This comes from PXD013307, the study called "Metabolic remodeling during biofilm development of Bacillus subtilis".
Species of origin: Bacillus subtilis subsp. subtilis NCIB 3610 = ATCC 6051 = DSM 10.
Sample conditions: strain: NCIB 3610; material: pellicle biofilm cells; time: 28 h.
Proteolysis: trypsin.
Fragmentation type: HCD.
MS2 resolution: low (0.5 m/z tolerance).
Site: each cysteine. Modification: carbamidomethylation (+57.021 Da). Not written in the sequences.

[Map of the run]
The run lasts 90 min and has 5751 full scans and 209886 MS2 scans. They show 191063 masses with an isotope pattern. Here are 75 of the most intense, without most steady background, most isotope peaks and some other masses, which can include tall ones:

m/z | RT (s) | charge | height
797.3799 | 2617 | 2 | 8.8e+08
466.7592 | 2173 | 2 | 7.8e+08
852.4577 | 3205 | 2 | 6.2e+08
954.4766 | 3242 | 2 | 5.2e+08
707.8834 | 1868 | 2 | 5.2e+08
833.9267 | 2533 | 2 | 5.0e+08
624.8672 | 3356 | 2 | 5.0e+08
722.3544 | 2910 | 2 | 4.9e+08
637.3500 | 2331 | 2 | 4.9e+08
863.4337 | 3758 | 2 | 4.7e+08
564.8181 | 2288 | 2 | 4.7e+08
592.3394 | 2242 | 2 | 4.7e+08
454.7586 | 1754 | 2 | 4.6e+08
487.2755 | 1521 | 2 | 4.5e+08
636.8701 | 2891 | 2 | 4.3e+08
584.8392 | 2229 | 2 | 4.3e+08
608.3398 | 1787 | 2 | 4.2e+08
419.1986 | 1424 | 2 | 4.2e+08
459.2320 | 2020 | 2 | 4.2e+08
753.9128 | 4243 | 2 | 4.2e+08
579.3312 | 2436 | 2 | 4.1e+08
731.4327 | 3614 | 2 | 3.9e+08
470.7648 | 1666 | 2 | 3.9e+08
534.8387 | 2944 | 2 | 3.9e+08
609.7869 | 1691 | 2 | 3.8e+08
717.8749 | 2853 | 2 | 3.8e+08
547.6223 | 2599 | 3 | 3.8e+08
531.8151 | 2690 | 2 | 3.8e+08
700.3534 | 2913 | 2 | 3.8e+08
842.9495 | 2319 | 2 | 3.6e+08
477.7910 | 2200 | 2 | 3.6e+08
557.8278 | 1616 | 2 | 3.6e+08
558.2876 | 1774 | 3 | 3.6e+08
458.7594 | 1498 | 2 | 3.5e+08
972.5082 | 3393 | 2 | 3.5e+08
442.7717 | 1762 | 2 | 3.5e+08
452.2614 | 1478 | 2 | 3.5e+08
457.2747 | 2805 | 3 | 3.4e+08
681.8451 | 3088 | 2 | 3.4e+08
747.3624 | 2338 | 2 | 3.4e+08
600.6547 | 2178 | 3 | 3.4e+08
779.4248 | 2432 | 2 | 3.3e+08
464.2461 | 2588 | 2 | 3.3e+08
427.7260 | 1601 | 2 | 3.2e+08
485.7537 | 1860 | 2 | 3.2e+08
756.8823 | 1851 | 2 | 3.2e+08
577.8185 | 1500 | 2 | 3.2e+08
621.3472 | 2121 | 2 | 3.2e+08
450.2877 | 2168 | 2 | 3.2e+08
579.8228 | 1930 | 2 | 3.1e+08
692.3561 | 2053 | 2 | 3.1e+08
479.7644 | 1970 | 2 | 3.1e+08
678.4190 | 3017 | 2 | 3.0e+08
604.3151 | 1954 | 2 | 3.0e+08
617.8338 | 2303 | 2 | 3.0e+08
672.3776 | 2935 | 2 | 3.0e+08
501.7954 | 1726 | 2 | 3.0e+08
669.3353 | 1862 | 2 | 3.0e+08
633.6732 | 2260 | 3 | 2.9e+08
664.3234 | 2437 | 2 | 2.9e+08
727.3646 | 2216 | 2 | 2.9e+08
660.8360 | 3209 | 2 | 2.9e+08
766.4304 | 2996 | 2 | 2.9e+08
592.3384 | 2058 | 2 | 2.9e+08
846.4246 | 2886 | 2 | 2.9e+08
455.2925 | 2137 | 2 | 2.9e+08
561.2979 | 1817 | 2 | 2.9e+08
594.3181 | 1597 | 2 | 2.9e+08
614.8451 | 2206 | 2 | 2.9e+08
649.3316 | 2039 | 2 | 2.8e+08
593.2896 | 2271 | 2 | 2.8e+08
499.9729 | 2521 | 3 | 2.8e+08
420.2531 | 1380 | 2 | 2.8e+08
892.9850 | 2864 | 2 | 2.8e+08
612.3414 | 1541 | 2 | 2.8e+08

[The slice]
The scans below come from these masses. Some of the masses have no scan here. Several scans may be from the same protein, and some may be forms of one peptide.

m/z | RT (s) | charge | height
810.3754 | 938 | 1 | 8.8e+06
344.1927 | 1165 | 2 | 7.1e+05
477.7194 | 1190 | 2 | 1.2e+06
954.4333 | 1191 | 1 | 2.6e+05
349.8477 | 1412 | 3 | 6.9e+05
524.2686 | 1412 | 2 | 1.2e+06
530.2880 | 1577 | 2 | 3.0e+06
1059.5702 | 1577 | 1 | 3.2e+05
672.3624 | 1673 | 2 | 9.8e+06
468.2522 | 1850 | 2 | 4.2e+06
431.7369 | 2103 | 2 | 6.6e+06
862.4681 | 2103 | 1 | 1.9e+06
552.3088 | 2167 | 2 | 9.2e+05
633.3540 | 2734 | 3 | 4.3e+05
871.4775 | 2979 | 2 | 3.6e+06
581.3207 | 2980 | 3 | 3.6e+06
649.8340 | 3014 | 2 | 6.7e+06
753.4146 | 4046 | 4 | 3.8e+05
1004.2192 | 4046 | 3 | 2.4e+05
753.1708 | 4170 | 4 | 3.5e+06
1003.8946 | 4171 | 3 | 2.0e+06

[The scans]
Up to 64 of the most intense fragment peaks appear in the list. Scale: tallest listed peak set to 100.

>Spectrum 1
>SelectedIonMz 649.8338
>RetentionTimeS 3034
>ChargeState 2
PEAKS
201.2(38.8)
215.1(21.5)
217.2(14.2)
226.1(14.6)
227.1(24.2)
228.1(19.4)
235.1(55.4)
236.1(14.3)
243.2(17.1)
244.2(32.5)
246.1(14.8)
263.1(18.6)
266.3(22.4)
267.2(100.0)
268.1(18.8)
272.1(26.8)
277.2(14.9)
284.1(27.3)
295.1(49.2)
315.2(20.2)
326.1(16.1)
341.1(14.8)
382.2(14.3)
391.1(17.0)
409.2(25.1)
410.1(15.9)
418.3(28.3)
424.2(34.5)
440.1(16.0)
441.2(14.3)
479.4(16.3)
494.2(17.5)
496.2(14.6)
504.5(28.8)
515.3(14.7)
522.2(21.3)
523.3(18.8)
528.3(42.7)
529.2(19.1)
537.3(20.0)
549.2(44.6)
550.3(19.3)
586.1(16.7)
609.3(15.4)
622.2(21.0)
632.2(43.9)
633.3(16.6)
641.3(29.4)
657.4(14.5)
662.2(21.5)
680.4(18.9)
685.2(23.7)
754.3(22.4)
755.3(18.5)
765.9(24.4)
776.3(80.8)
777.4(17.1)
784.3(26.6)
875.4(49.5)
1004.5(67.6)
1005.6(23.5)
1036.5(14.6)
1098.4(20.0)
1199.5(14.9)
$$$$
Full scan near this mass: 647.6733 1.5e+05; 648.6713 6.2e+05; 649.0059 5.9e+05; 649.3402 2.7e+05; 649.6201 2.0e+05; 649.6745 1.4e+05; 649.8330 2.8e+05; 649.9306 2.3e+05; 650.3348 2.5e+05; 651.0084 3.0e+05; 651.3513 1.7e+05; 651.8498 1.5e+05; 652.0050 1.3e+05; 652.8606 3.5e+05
Ion assignments: {"y4+": 418.3, "y5+": 549.2, "y6+": 662.2, "y7+": 776.3, "y8+": 875.4, "y9+": 1004.5, "b2+": 295.1, "b3+": 424.2, "b2-H2O+": 277.2, "a2+": 267.2, "y5+ isotope": 550.3, "y7+ isotope": 777.4, "y9+ isotope": 1005.6}
Best match: FFEVNIMSGVR
Confidence: near certain
Protein: Uncharacterized oxidoreductase YvaG (yvaG, O32229)

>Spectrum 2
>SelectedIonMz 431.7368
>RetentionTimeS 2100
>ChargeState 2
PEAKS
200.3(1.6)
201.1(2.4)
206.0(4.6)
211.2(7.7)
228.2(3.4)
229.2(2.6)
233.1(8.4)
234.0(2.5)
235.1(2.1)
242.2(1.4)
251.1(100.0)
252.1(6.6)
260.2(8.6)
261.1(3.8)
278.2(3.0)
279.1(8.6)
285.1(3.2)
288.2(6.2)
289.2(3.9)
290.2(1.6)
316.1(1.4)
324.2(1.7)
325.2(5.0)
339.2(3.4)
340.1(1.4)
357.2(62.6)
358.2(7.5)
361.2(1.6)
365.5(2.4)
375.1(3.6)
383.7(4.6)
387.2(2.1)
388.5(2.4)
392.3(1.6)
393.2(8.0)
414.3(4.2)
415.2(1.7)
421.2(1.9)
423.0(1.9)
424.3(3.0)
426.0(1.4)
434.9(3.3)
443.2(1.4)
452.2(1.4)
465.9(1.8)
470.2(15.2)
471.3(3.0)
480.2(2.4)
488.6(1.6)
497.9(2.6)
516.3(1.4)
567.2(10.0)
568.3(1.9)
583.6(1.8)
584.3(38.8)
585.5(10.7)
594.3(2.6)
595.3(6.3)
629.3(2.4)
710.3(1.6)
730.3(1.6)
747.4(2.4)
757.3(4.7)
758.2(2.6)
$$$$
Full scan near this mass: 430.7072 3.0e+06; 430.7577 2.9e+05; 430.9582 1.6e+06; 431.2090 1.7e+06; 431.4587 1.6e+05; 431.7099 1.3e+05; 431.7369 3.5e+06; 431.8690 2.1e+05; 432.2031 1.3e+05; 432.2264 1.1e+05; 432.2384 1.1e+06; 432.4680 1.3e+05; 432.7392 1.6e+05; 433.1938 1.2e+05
Ion assignments: {"y2+": 260.2, "y3+": 357.2, "y4+": 470.2, "y5+": 584.3, "y6+": 747.4, "b2+": 279.1, "b3+": 393.2, "y3-H2O+": 339.2, "y5-NH3+": 567.2, "b3-H2O+": 375.1, "a2+": 251.1, "y3+ isotope": 358.2, "y4+ isotope": 471.3, "y5-NH3+ isotope": 568.3, "y5+ isotope": 585.5}
Best match: DYNLPLK
Confidence: near certain
Protein: Uncharacterized protein YjdB (yjdB, O31643)

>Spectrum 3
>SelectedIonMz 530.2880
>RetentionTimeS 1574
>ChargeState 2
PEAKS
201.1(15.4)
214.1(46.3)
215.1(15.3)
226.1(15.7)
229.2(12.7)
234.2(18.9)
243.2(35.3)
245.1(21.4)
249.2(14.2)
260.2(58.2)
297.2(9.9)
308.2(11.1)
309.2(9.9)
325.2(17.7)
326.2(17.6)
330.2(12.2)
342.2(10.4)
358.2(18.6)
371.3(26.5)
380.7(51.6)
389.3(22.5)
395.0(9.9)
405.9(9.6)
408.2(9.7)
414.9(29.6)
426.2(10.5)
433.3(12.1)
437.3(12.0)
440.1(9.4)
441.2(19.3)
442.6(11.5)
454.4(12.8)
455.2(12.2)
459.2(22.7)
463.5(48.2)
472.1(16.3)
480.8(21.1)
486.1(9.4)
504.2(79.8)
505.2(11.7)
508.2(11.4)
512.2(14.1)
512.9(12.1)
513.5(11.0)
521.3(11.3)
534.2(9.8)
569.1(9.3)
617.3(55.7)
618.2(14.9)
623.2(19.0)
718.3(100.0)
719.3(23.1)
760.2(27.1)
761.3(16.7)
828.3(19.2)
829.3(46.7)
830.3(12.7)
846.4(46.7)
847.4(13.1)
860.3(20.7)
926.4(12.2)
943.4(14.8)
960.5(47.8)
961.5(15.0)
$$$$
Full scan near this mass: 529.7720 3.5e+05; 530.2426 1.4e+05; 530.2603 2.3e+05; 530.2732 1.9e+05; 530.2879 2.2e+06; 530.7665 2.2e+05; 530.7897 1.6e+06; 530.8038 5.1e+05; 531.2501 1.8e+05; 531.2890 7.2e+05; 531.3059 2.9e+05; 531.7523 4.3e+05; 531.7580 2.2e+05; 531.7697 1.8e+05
Ion assignments: {"y2+": 260.2, "y3+": 389.3, "y4+": 504.2, "y5+": 617.3, "y6+": 718.3, "y7+": 846.4, "y8+": 960.5, "y8++": 480.8, "b2+": 214.1, "b3+": 342.2, "y8-NH3+": 943.4, "b4-NH3+": 426.2, "prec-H2O++": 521.3, "y4+ isotope": 505.2, "y5+ isotope": 618.2, "y6+ isotope": 719.3, "y7+ isotope": 847.4, "y8+ isotope": 961.5}
Best match: VNQTIDELK
Confidence: near certain
Protein: Uncharacterized oxidoreductase YvaG (yvaG, O32229)

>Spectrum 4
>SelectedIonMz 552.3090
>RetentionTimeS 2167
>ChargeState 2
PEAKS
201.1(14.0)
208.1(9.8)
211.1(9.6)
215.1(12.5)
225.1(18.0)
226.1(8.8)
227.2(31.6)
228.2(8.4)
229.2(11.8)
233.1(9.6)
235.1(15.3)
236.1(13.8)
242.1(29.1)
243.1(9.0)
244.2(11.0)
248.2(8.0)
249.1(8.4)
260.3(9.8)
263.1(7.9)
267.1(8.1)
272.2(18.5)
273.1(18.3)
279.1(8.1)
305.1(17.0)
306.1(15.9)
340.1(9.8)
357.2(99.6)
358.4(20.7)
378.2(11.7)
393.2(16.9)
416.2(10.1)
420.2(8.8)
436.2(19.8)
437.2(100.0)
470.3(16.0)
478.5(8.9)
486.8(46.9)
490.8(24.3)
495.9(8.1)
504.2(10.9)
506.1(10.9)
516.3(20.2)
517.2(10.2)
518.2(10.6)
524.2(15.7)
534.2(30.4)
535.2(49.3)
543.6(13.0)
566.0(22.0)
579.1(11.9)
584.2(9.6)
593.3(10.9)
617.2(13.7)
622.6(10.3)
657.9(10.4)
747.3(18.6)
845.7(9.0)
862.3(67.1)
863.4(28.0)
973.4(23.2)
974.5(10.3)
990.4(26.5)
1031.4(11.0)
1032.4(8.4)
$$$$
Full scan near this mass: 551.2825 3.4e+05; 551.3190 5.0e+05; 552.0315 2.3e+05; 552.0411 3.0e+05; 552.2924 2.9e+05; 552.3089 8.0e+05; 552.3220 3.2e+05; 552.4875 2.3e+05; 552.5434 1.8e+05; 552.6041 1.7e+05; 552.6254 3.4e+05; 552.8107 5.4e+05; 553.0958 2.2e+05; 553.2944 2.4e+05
Against scan 2, the neutral mass is about 241.14 Da heavier. Recurring here: that scan's y2+, y4+ and y5+.
Ion assignments: {"y2+": 260.3, "y4+": 470.3, "y5+": 584.2, "y7+": 862.3, "y8+": 990.4, "y8++": 495.9, "b2+": 242.1, "y8-H2O++": 486.8, "b2-NH3+": 225.1, "b5-NH3+": 617.2, "b3-NH3+ or y3-NH3+": 340.1, "y3+ or b3+": 357.2, "b6+ or y6+": 747.3, "y7+ isotope": 863.4}
Best match: IQDYNLPLK
Confidence: near certain
Protein: Uncharacterized protein YjdB (yjdB, O31643)

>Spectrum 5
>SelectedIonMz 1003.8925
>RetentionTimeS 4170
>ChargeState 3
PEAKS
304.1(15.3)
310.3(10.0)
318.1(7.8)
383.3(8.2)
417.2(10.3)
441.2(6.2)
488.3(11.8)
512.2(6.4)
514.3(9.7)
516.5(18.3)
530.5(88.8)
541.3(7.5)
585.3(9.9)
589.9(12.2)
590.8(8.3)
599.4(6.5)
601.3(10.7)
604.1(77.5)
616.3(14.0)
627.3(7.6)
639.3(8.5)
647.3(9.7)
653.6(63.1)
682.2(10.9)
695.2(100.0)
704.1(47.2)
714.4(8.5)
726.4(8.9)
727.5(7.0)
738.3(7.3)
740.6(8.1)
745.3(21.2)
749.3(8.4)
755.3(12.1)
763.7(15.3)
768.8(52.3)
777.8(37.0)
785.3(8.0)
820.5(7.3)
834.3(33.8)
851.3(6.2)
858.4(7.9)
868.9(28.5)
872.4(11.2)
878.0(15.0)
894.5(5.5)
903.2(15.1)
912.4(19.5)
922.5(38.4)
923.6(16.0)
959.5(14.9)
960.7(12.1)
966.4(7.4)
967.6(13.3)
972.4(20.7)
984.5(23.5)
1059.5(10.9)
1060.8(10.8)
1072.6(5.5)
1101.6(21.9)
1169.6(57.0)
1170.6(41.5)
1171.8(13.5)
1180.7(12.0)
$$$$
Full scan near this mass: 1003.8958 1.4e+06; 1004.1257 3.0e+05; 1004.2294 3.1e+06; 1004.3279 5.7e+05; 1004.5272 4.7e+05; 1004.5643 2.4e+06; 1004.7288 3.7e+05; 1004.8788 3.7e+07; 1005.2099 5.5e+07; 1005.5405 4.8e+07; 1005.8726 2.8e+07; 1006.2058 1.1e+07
Ion assignments: {"y6+": 601.3, "y7+": 714.4, "y8+": 785.3, "y9+": 872.4, "y10+": 959.5, "y11+": 1072.6, "y12+": 1169.6, "y27+++": 966.4, "b3+": 383.3, "b6+": 738.3, "b7+": 851.3, "b8+": 922.5, "b9+": 1059.5, "b9++": 530.5, "b10++": 604.1, "b11++": 653.6, "b12++": 704.1, "b13++": 777.8, "b14++": 834.3, "b19-H2O++": 1060.8, "y12++ or b15+++": 585.3, "b8+ isotope": 923.6, "y12+ isotope": 1170.6}
Best match: LIRPEEIAHFVTFLSSPLSSAINGAALR
Confidence: near certain
Protein: Uncharacterized oxidoreductase YvaG (yvaG, O32229)

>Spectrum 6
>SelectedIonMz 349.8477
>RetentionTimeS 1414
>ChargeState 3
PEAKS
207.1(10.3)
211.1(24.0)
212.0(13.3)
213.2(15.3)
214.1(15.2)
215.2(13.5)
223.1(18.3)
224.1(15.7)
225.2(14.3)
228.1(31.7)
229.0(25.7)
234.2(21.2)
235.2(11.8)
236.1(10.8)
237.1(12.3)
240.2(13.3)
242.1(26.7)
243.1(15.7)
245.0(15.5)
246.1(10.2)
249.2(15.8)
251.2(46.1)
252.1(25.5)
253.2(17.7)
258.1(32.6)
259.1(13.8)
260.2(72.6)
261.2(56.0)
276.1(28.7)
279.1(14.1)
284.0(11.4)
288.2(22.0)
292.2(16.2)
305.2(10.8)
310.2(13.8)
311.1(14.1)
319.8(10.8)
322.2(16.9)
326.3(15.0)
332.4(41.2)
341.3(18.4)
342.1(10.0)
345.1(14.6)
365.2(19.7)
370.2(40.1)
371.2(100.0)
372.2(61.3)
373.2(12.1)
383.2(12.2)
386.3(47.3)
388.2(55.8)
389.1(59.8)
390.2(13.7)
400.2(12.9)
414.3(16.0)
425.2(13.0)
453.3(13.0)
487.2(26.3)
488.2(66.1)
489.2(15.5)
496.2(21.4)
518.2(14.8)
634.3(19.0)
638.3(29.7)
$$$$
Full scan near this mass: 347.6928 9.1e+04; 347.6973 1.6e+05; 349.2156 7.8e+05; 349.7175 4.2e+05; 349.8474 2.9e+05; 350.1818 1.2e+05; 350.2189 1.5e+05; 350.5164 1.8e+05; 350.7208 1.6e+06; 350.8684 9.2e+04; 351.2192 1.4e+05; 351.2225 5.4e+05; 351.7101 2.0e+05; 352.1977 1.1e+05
Ion assignments: {"y2+": 276.1, "y3+": 389.1, "y5+": 634.3, "b3+": 414.3, "y6++ or a3+": 386.3, "y3+ isotope": 390.2}
Best match: YLHNMIEK
Confidence: very likely
Protein: Uncharacterized oxidoreductase YvaG (yvaG, O32229)

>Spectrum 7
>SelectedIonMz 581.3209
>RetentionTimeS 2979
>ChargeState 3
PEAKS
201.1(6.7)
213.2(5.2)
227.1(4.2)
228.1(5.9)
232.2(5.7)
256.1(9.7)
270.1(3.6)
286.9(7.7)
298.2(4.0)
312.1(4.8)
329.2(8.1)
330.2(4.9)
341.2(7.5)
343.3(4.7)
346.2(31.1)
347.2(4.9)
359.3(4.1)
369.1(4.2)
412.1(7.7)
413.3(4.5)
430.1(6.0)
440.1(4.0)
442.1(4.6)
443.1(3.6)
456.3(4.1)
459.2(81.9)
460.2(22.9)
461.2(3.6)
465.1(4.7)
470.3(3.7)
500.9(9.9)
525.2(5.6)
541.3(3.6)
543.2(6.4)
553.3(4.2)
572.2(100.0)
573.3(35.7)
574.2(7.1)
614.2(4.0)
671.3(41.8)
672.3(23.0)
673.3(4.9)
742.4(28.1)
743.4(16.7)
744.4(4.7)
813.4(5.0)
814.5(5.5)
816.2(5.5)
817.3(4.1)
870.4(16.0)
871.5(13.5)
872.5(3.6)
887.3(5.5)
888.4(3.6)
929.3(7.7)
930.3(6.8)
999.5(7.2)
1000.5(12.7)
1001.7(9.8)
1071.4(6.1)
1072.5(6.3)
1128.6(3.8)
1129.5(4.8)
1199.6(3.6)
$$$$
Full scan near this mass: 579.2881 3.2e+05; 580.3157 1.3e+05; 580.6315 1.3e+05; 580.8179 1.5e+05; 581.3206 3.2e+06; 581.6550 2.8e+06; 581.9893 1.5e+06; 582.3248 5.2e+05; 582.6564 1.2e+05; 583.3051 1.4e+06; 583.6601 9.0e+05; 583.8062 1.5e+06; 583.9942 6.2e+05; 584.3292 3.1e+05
Ion assignments: {"y2+": 232.2, "y3+": 346.2, "y4+": 459.2, "y5+": 572.2, "y6+": 671.3, "y7+": 742.4, "y8+": 813.4, "y9+": 870.4, "y10+": 999.5, "y11+": 1128.6, "y12+": 1199.6, "b3+": 256.1, "b5+": 430.1, "b6+": 543.2, "b7+": 614.2, "b10+": 929.3, "b10++": 465.1, "b11+": 1000.5, "b11++": 500.9, "b12+": 1071.4, "y3-NH3+": 329.2, "y4-NH3+": 442.1, "b5-H2O+": 412.1, "b6-H2O+": 525.2, "a3+": 228.1, "y4+ isotope": 460.2, "y5+ isotope": 573.3, "y6+ isotope": 672.3}
Best match: AIASSLAEEGAAVIINGR
Confidence: near certain
Protein: Uncharacterized oxidoreductase YvaG (yvaG, O32229)

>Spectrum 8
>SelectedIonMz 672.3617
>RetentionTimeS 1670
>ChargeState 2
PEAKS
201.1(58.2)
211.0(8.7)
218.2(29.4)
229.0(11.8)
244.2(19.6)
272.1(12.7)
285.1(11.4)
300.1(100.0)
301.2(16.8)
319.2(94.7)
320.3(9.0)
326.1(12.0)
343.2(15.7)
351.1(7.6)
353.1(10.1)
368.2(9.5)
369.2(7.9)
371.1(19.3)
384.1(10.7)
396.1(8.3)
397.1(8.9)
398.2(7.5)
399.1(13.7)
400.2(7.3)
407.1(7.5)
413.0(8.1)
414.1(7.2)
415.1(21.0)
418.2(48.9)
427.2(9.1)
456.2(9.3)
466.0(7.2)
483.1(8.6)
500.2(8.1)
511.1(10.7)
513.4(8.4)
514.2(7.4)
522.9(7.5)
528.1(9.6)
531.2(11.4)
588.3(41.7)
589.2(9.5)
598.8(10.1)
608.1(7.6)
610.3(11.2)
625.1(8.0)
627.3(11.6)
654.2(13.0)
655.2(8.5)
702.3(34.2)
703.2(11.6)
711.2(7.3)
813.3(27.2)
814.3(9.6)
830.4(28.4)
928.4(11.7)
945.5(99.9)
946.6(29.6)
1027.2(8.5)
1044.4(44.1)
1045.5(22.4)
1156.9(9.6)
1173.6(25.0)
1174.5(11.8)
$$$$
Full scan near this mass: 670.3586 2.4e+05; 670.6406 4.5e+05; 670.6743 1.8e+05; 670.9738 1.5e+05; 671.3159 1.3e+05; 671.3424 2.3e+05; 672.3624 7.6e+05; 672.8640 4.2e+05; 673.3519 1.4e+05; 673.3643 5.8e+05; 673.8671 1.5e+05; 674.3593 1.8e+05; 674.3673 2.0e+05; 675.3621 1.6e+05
Ion assignments: {"y2+": 218.2, "y3+": 319.2, "y4+": 418.2, "y5+": 531.2, "y6+": 588.3, "y7+": 702.3, "y8+": 830.4, "y9+": 945.5, "y10+": 1044.4, "y10++": 522.9, "y11+": 1173.6, "b3+": 300.1, "b4+": 399.1, "b8+": 813.3, "y9-NH3+": 928.4, "b6-NH3+": 625.1, "a3+": 272.1, "a4+": 371.1, "y6+ isotope": 589.2, "y7+ isotope": 703.2, "b8+ isotope": 814.3, "y9+ isotope": 946.6, "y10+ isotope": 1045.5, "y11+ isotope": 1174.5}
Best match: VAEVDQNGLVTAK
Confidence: near certain
Protein: Uncharacterized protein YjdB (yjdB, O31643)

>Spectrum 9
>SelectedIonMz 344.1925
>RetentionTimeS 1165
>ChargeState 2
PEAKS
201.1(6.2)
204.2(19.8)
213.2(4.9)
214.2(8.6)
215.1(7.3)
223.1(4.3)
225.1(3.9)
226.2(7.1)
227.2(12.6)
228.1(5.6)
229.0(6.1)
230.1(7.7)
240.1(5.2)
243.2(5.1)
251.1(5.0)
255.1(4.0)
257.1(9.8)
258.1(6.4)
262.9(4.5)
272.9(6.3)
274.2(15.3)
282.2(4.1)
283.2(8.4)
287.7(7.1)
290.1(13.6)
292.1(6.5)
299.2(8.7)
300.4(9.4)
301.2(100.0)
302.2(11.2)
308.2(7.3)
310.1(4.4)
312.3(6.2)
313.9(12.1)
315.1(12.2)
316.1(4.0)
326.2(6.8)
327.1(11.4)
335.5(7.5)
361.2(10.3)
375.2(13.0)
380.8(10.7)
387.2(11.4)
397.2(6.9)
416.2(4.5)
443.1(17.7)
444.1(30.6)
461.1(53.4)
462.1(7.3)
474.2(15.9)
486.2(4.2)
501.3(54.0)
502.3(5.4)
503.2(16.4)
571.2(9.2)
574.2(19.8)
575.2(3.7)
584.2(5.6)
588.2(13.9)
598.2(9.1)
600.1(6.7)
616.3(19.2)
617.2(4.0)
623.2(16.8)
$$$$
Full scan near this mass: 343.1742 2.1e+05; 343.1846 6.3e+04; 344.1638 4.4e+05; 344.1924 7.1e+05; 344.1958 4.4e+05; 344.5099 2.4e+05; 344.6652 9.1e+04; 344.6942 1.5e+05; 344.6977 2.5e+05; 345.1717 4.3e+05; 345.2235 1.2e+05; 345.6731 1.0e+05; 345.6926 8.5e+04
Ion assignments: {"y2+": 274.2, "y3+": 387.2, "y4+": 444.1, "y5+": 501.3, "y6+": 616.3, "b4+": 301.2, "y2-NH3+": 257.1, "y5+ isotope": 502.3, "y6+ isotope": 617.2}
Best match: ADGGLVR
Confidence: very likely
Protein: Uncharacterized oxidoreductase YvaG (yvaG, O32229)

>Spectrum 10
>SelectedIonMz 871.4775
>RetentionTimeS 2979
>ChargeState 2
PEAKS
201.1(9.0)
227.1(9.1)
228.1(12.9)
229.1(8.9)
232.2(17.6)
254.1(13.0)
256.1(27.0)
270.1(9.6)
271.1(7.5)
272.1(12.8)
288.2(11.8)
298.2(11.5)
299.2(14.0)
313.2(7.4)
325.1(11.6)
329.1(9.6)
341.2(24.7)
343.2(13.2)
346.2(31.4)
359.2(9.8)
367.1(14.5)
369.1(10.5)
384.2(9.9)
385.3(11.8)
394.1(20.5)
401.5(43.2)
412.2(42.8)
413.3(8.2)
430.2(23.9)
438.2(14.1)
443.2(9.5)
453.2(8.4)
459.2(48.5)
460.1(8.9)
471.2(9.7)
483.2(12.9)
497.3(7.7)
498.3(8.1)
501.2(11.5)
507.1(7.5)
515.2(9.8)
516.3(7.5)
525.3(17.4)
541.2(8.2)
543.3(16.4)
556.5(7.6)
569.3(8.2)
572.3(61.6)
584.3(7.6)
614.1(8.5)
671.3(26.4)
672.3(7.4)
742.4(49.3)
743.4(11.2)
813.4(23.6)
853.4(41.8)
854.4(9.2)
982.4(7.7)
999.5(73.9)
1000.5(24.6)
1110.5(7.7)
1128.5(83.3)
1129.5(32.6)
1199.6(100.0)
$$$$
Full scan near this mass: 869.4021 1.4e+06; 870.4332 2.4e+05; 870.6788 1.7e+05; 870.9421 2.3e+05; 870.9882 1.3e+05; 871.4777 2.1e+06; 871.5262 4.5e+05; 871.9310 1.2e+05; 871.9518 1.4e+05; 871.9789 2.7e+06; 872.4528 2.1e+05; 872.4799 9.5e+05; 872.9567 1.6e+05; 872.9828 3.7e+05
Same neutral mass as scan 7, at another charge and at about the same time. Recurring here: that scan's y4+, y5+, y6+, y7+, y8+, y10+, y11+ and y12+.
Ion assignments: {"y2+": 232.2, "y3+": 346.2, "y4+": 459.2, "y5+": 572.3, "y6+": 671.3, "y7+": 742.4, "y8+": 813.4, "y10+": 999.5, "y11+": 1128.5, "y12+": 1199.6, "b3+": 256.1, "b4+": 343.2, "b5+": 430.2, "b6+": 543.3, "b8+": 743.4, "y3-NH3+": 329.1, "y9-NH3+": 853.4, "y11-H2O+": 1110.5, "b4-H2O+": 325.1, "b5-H2O+": 412.2, "b6-H2O+": 525.3, "a3+": 228.1, "a6+": 515.2, "b5-H2O+ isotope": 413.3, "y4+ isotope": 460.1, "y6+ isotope": 672.3, "y9-NH3+ isotope": 854.4, "y11+ isotope": 1129.5}
Best match: AIASSLAEEGAAVIINGR
Confidence: near certain
Protein: Uncharacterized oxidoreductase YvaG (yvaG, O32229)

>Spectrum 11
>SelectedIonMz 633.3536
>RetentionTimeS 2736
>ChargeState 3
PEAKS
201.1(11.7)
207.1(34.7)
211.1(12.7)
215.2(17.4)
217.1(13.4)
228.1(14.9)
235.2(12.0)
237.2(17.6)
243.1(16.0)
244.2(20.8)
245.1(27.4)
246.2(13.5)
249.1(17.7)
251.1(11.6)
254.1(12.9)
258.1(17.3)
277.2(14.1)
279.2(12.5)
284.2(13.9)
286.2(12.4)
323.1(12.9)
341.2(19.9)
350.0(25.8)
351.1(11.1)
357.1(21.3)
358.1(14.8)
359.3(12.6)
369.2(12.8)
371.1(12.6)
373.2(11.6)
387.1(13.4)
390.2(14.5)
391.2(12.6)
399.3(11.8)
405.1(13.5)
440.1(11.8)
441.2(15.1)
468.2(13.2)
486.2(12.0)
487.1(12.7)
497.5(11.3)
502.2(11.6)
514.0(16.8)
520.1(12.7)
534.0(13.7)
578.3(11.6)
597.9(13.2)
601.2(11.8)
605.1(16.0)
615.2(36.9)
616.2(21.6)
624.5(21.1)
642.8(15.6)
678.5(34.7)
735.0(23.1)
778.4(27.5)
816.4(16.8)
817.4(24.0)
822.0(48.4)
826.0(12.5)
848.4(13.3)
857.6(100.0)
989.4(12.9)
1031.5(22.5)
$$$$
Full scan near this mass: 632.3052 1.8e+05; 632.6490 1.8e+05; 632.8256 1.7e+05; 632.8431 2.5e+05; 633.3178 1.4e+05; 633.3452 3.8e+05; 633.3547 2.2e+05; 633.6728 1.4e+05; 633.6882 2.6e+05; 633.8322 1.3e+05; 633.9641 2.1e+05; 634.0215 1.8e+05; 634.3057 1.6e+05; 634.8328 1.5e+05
Ion assignments: {"y4+": 502.2, "y5+": 615.2, "y10++": 514.0, "y11++": 578.3, "y13++": 678.5, "y14++": 735.0, "y15++": 778.4, "y16++": 822.0, "y17++": 857.6, "y12++ or b14++": 642.8}
Best match: AIASSLAEEGAAVIINGRR
Confidence: near certain
Protein: Uncharacterized oxidoreductase YvaG (yvaG, O32229)

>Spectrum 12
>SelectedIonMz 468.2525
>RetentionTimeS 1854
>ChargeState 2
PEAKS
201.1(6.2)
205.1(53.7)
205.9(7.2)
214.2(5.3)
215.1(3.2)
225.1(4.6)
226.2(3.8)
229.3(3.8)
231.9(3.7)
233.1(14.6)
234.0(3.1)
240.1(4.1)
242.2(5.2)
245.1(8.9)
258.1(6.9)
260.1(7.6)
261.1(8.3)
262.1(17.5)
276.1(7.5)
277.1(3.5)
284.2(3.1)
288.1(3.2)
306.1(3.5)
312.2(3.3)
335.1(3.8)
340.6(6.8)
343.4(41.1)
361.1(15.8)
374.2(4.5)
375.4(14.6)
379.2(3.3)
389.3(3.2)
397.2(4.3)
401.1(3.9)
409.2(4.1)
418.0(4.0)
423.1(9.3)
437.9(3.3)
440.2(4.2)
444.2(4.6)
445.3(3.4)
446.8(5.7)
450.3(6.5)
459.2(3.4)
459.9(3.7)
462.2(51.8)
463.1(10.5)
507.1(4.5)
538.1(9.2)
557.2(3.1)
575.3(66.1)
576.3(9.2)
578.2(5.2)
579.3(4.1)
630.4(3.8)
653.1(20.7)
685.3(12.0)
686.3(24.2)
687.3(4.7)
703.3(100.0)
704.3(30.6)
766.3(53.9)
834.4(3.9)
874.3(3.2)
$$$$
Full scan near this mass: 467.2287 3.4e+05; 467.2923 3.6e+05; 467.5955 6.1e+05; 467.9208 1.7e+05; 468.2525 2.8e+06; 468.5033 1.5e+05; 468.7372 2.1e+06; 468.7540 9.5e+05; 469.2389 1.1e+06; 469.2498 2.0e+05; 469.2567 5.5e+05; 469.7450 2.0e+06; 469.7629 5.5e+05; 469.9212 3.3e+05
Ion assignments: {"y2+": 262.1, "y4+": 462.2, "y5+": 575.3, "y5++": 288.1, "y6+": 703.3, "y7+": 834.4, "b2+": 233.1, "b3+": 361.1, "y2-NH3+": 245.1, "y4-H2O+": 444.2, "y6-NH3+": 686.3, "a2+": 205.1, "y4+ isotope": 463.1, "y5+ isotope": 576.3, "y6-NH3+ isotope": 687.3, "y6+ isotope": 704.3}
Best match: TMQLSISR
Confidence: near certain
Protein: Uncharacterized oxidoreductase YvaG (yvaG, O32229)

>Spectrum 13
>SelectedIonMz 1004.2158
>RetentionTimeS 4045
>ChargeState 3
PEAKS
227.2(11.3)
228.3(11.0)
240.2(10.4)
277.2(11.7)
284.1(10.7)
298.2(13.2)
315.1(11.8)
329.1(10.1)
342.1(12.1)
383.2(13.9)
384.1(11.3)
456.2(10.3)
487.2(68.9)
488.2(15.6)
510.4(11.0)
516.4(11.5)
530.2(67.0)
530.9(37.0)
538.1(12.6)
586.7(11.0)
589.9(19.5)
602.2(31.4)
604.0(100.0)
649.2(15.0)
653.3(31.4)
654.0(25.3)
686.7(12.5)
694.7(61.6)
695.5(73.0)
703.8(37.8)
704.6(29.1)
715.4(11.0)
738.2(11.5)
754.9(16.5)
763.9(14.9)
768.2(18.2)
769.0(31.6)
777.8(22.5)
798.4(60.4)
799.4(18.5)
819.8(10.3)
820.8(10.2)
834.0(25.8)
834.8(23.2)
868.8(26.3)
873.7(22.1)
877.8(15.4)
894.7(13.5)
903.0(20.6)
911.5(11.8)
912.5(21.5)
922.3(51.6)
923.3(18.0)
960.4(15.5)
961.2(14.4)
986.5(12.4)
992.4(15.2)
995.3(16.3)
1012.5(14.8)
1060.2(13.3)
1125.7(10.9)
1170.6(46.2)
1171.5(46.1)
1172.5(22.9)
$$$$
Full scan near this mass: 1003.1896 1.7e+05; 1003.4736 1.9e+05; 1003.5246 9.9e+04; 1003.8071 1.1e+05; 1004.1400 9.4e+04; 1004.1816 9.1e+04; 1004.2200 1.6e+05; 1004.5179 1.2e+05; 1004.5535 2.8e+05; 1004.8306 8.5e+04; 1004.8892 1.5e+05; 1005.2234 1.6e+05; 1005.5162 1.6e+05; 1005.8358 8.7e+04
Relative to scan 5, the neutral mass is about 0.97 Da heavier. Recurring here: scan 5's b3+, b8+, b9++, b10++, b11++, b12++ and b14++.
Ion assignments: {"y5+": 487.2, "y6+": 602.2, "y7+": 715.4, "y10+": 960.4, "y12+": 1170.6, "y18++": 903.0, "b2+": 227.2, "b3+": 383.2, "b8+": 922.3, "b9++": 530.2, "b10++": 604.0, "b11++": 653.3, "b12++": 703.8, "b14++": 834.0, "y5+ isotope": 488.2, "b8+ isotope": 923.3}
Best match: LIRPEEIAHFVTFLSSPLSSAIN[Deamidated]GAALR
Confidence: very likely
Protein: Uncharacterized oxidoreductase YvaG (yvaG, O32229)

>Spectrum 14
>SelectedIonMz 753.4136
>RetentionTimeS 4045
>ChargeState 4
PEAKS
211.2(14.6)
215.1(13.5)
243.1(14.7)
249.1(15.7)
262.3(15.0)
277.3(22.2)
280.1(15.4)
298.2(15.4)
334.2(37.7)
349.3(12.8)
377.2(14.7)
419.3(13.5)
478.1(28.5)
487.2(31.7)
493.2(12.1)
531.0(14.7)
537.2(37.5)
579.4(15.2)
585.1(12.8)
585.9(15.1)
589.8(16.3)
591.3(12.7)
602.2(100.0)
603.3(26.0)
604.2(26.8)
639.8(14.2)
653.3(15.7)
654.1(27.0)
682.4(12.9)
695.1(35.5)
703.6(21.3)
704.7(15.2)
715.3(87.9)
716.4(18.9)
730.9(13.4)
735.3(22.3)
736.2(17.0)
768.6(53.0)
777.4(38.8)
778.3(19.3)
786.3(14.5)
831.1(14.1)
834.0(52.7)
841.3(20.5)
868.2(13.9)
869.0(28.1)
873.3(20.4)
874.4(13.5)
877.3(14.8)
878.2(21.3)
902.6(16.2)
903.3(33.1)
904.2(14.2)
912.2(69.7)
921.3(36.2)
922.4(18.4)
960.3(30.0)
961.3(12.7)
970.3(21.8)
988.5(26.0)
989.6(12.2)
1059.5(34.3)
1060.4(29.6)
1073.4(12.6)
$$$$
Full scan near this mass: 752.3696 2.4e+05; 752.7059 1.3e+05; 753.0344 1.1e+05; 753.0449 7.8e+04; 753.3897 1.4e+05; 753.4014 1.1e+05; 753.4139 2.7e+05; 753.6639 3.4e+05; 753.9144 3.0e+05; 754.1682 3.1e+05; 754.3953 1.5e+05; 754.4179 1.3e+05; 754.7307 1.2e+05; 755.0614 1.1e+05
The same neutral mass as scan 13, in a different charge state and at about the same time. The peaks in common include scan 13's b11++, b14++, y5+, y6+, y7+ and y18++.
Ion assignments: {"y5+": 487.2, "y6+": 602.2, "y7+": 715.3, "y8+": 786.3, "y9+": 873.3, "y11+": 1073.4, "y11++": 537.2, "y18++": 903.3, "b9+": 1059.5, "b11++": 653.3, "b13++": 777.4, "b14++": 834.0, "b16++": 921.3, "b5-H2O+": 591.3, "y6+ isotope": 603.3, "y7+ isotope": 716.4, "y9+ isotope": 874.4}
Best match: LIRPEEIAHFVTFLSSPLSSAIN[Deamidated]GAALR
Confidence: very likely
Protein: Uncharacterized oxidoreductase YvaG (yvaG, O32229)

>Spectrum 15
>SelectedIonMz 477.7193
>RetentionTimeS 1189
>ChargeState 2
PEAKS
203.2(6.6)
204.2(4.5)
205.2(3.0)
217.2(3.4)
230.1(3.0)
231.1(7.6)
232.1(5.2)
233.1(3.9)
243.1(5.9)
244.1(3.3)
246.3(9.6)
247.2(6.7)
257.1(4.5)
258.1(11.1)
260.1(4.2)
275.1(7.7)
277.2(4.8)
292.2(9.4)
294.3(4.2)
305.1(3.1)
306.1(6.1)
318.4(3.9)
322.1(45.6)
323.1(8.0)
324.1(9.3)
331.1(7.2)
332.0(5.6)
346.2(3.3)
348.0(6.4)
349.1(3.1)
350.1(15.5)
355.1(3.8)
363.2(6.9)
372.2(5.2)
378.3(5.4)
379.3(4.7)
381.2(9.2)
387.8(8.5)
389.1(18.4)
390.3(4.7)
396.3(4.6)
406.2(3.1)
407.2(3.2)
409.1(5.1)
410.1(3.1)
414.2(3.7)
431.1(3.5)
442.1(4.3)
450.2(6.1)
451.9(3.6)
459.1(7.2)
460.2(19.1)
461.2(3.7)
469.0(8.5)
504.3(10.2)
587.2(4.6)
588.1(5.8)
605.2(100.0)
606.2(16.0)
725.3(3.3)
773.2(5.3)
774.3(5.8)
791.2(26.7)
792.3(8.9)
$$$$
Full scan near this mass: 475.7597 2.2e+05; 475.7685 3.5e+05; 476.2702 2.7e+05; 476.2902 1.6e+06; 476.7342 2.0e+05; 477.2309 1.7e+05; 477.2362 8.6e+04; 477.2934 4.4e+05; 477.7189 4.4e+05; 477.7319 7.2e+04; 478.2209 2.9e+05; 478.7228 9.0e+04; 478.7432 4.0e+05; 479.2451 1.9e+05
Ion assignments: {"y2+": 275.1, "y3+": 389.1, "y4+": 504.3, "y5+": 605.2, "b2+": 350.1, "y2-H2O+": 257.1, "y2-NH3+": 258.1, "y3-NH3+": 372.2, "y5-H2O+": 587.2, "y6-NH3+": 774.3, "a2+": 322.1, "y6+ or b6-NH3+": 791.2, "y3+ isotope": 390.3, "y5+ isotope": 606.2}
Best match: YWTDNQK
Confidence: near certain
Protein: Uncharacterized protein YjdB (yjdB, O31643)

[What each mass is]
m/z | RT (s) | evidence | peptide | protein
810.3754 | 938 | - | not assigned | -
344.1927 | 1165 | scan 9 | ADGGLVR | yvaG
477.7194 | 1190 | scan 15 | YWTDNQK | yjdB
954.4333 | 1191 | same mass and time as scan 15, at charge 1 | YWTDNQK | yjdB
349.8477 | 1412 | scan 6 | YLHNMIEK | yvaG
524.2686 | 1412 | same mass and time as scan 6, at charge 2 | YLHNMIEK | yvaG
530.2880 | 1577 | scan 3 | VNQTIDELK | yvaG
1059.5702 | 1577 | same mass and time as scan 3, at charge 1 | VNQTIDELK | yvaG
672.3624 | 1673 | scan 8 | VAEVDQNGLVTAK | yjdB
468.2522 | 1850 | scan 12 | TMQLSISR | yvaG
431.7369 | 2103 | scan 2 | DYNLPLK | yjdB
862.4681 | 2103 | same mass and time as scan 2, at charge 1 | DYNLPLK | yjdB
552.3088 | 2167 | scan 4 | IQDYNLPLK | yjdB
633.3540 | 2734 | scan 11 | AIASSLAEEGAAVIINGRR | yvaG
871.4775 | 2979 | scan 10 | AIASSLAEEGAAVIINGR | yvaG
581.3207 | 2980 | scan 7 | AIASSLAEEGAAVIINGR | yvaG
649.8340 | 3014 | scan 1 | FFEVNIMSGVR | yvaG
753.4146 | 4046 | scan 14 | LIRPEEIAHFVTFLSSPLSSAIN[Deamidated]GAALR | yvaG
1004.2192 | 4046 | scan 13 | LIRPEEIAHFVTFLSSPLSSAIN[Deamidated]GAALR | yvaG
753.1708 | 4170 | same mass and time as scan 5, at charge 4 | LIRPEEIAHFVTFLSSPLSSAINGAALR | yvaG
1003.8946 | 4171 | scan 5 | LIRPEEIAHFVTFLSSPLSSAINGAALR | yvaG

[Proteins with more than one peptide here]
- Scans 1, 3, 5, 6, 7, 9, 10, 11, 12, 13 and 14: 8 peptides of Uncharacterized oxidoreductase YvaG (yvaG, O32229). These scans cover residues 22-40, 44-52, 109-119, 124-131, 159-166 and 227-261 of its 264 residues.
- Scans 2, 4, 8 and 15: 4 peptides of Uncharacterized protein YjdB (yjdB, O31643). These scans cover residues 49-57 and 72-91 of its 115 residues.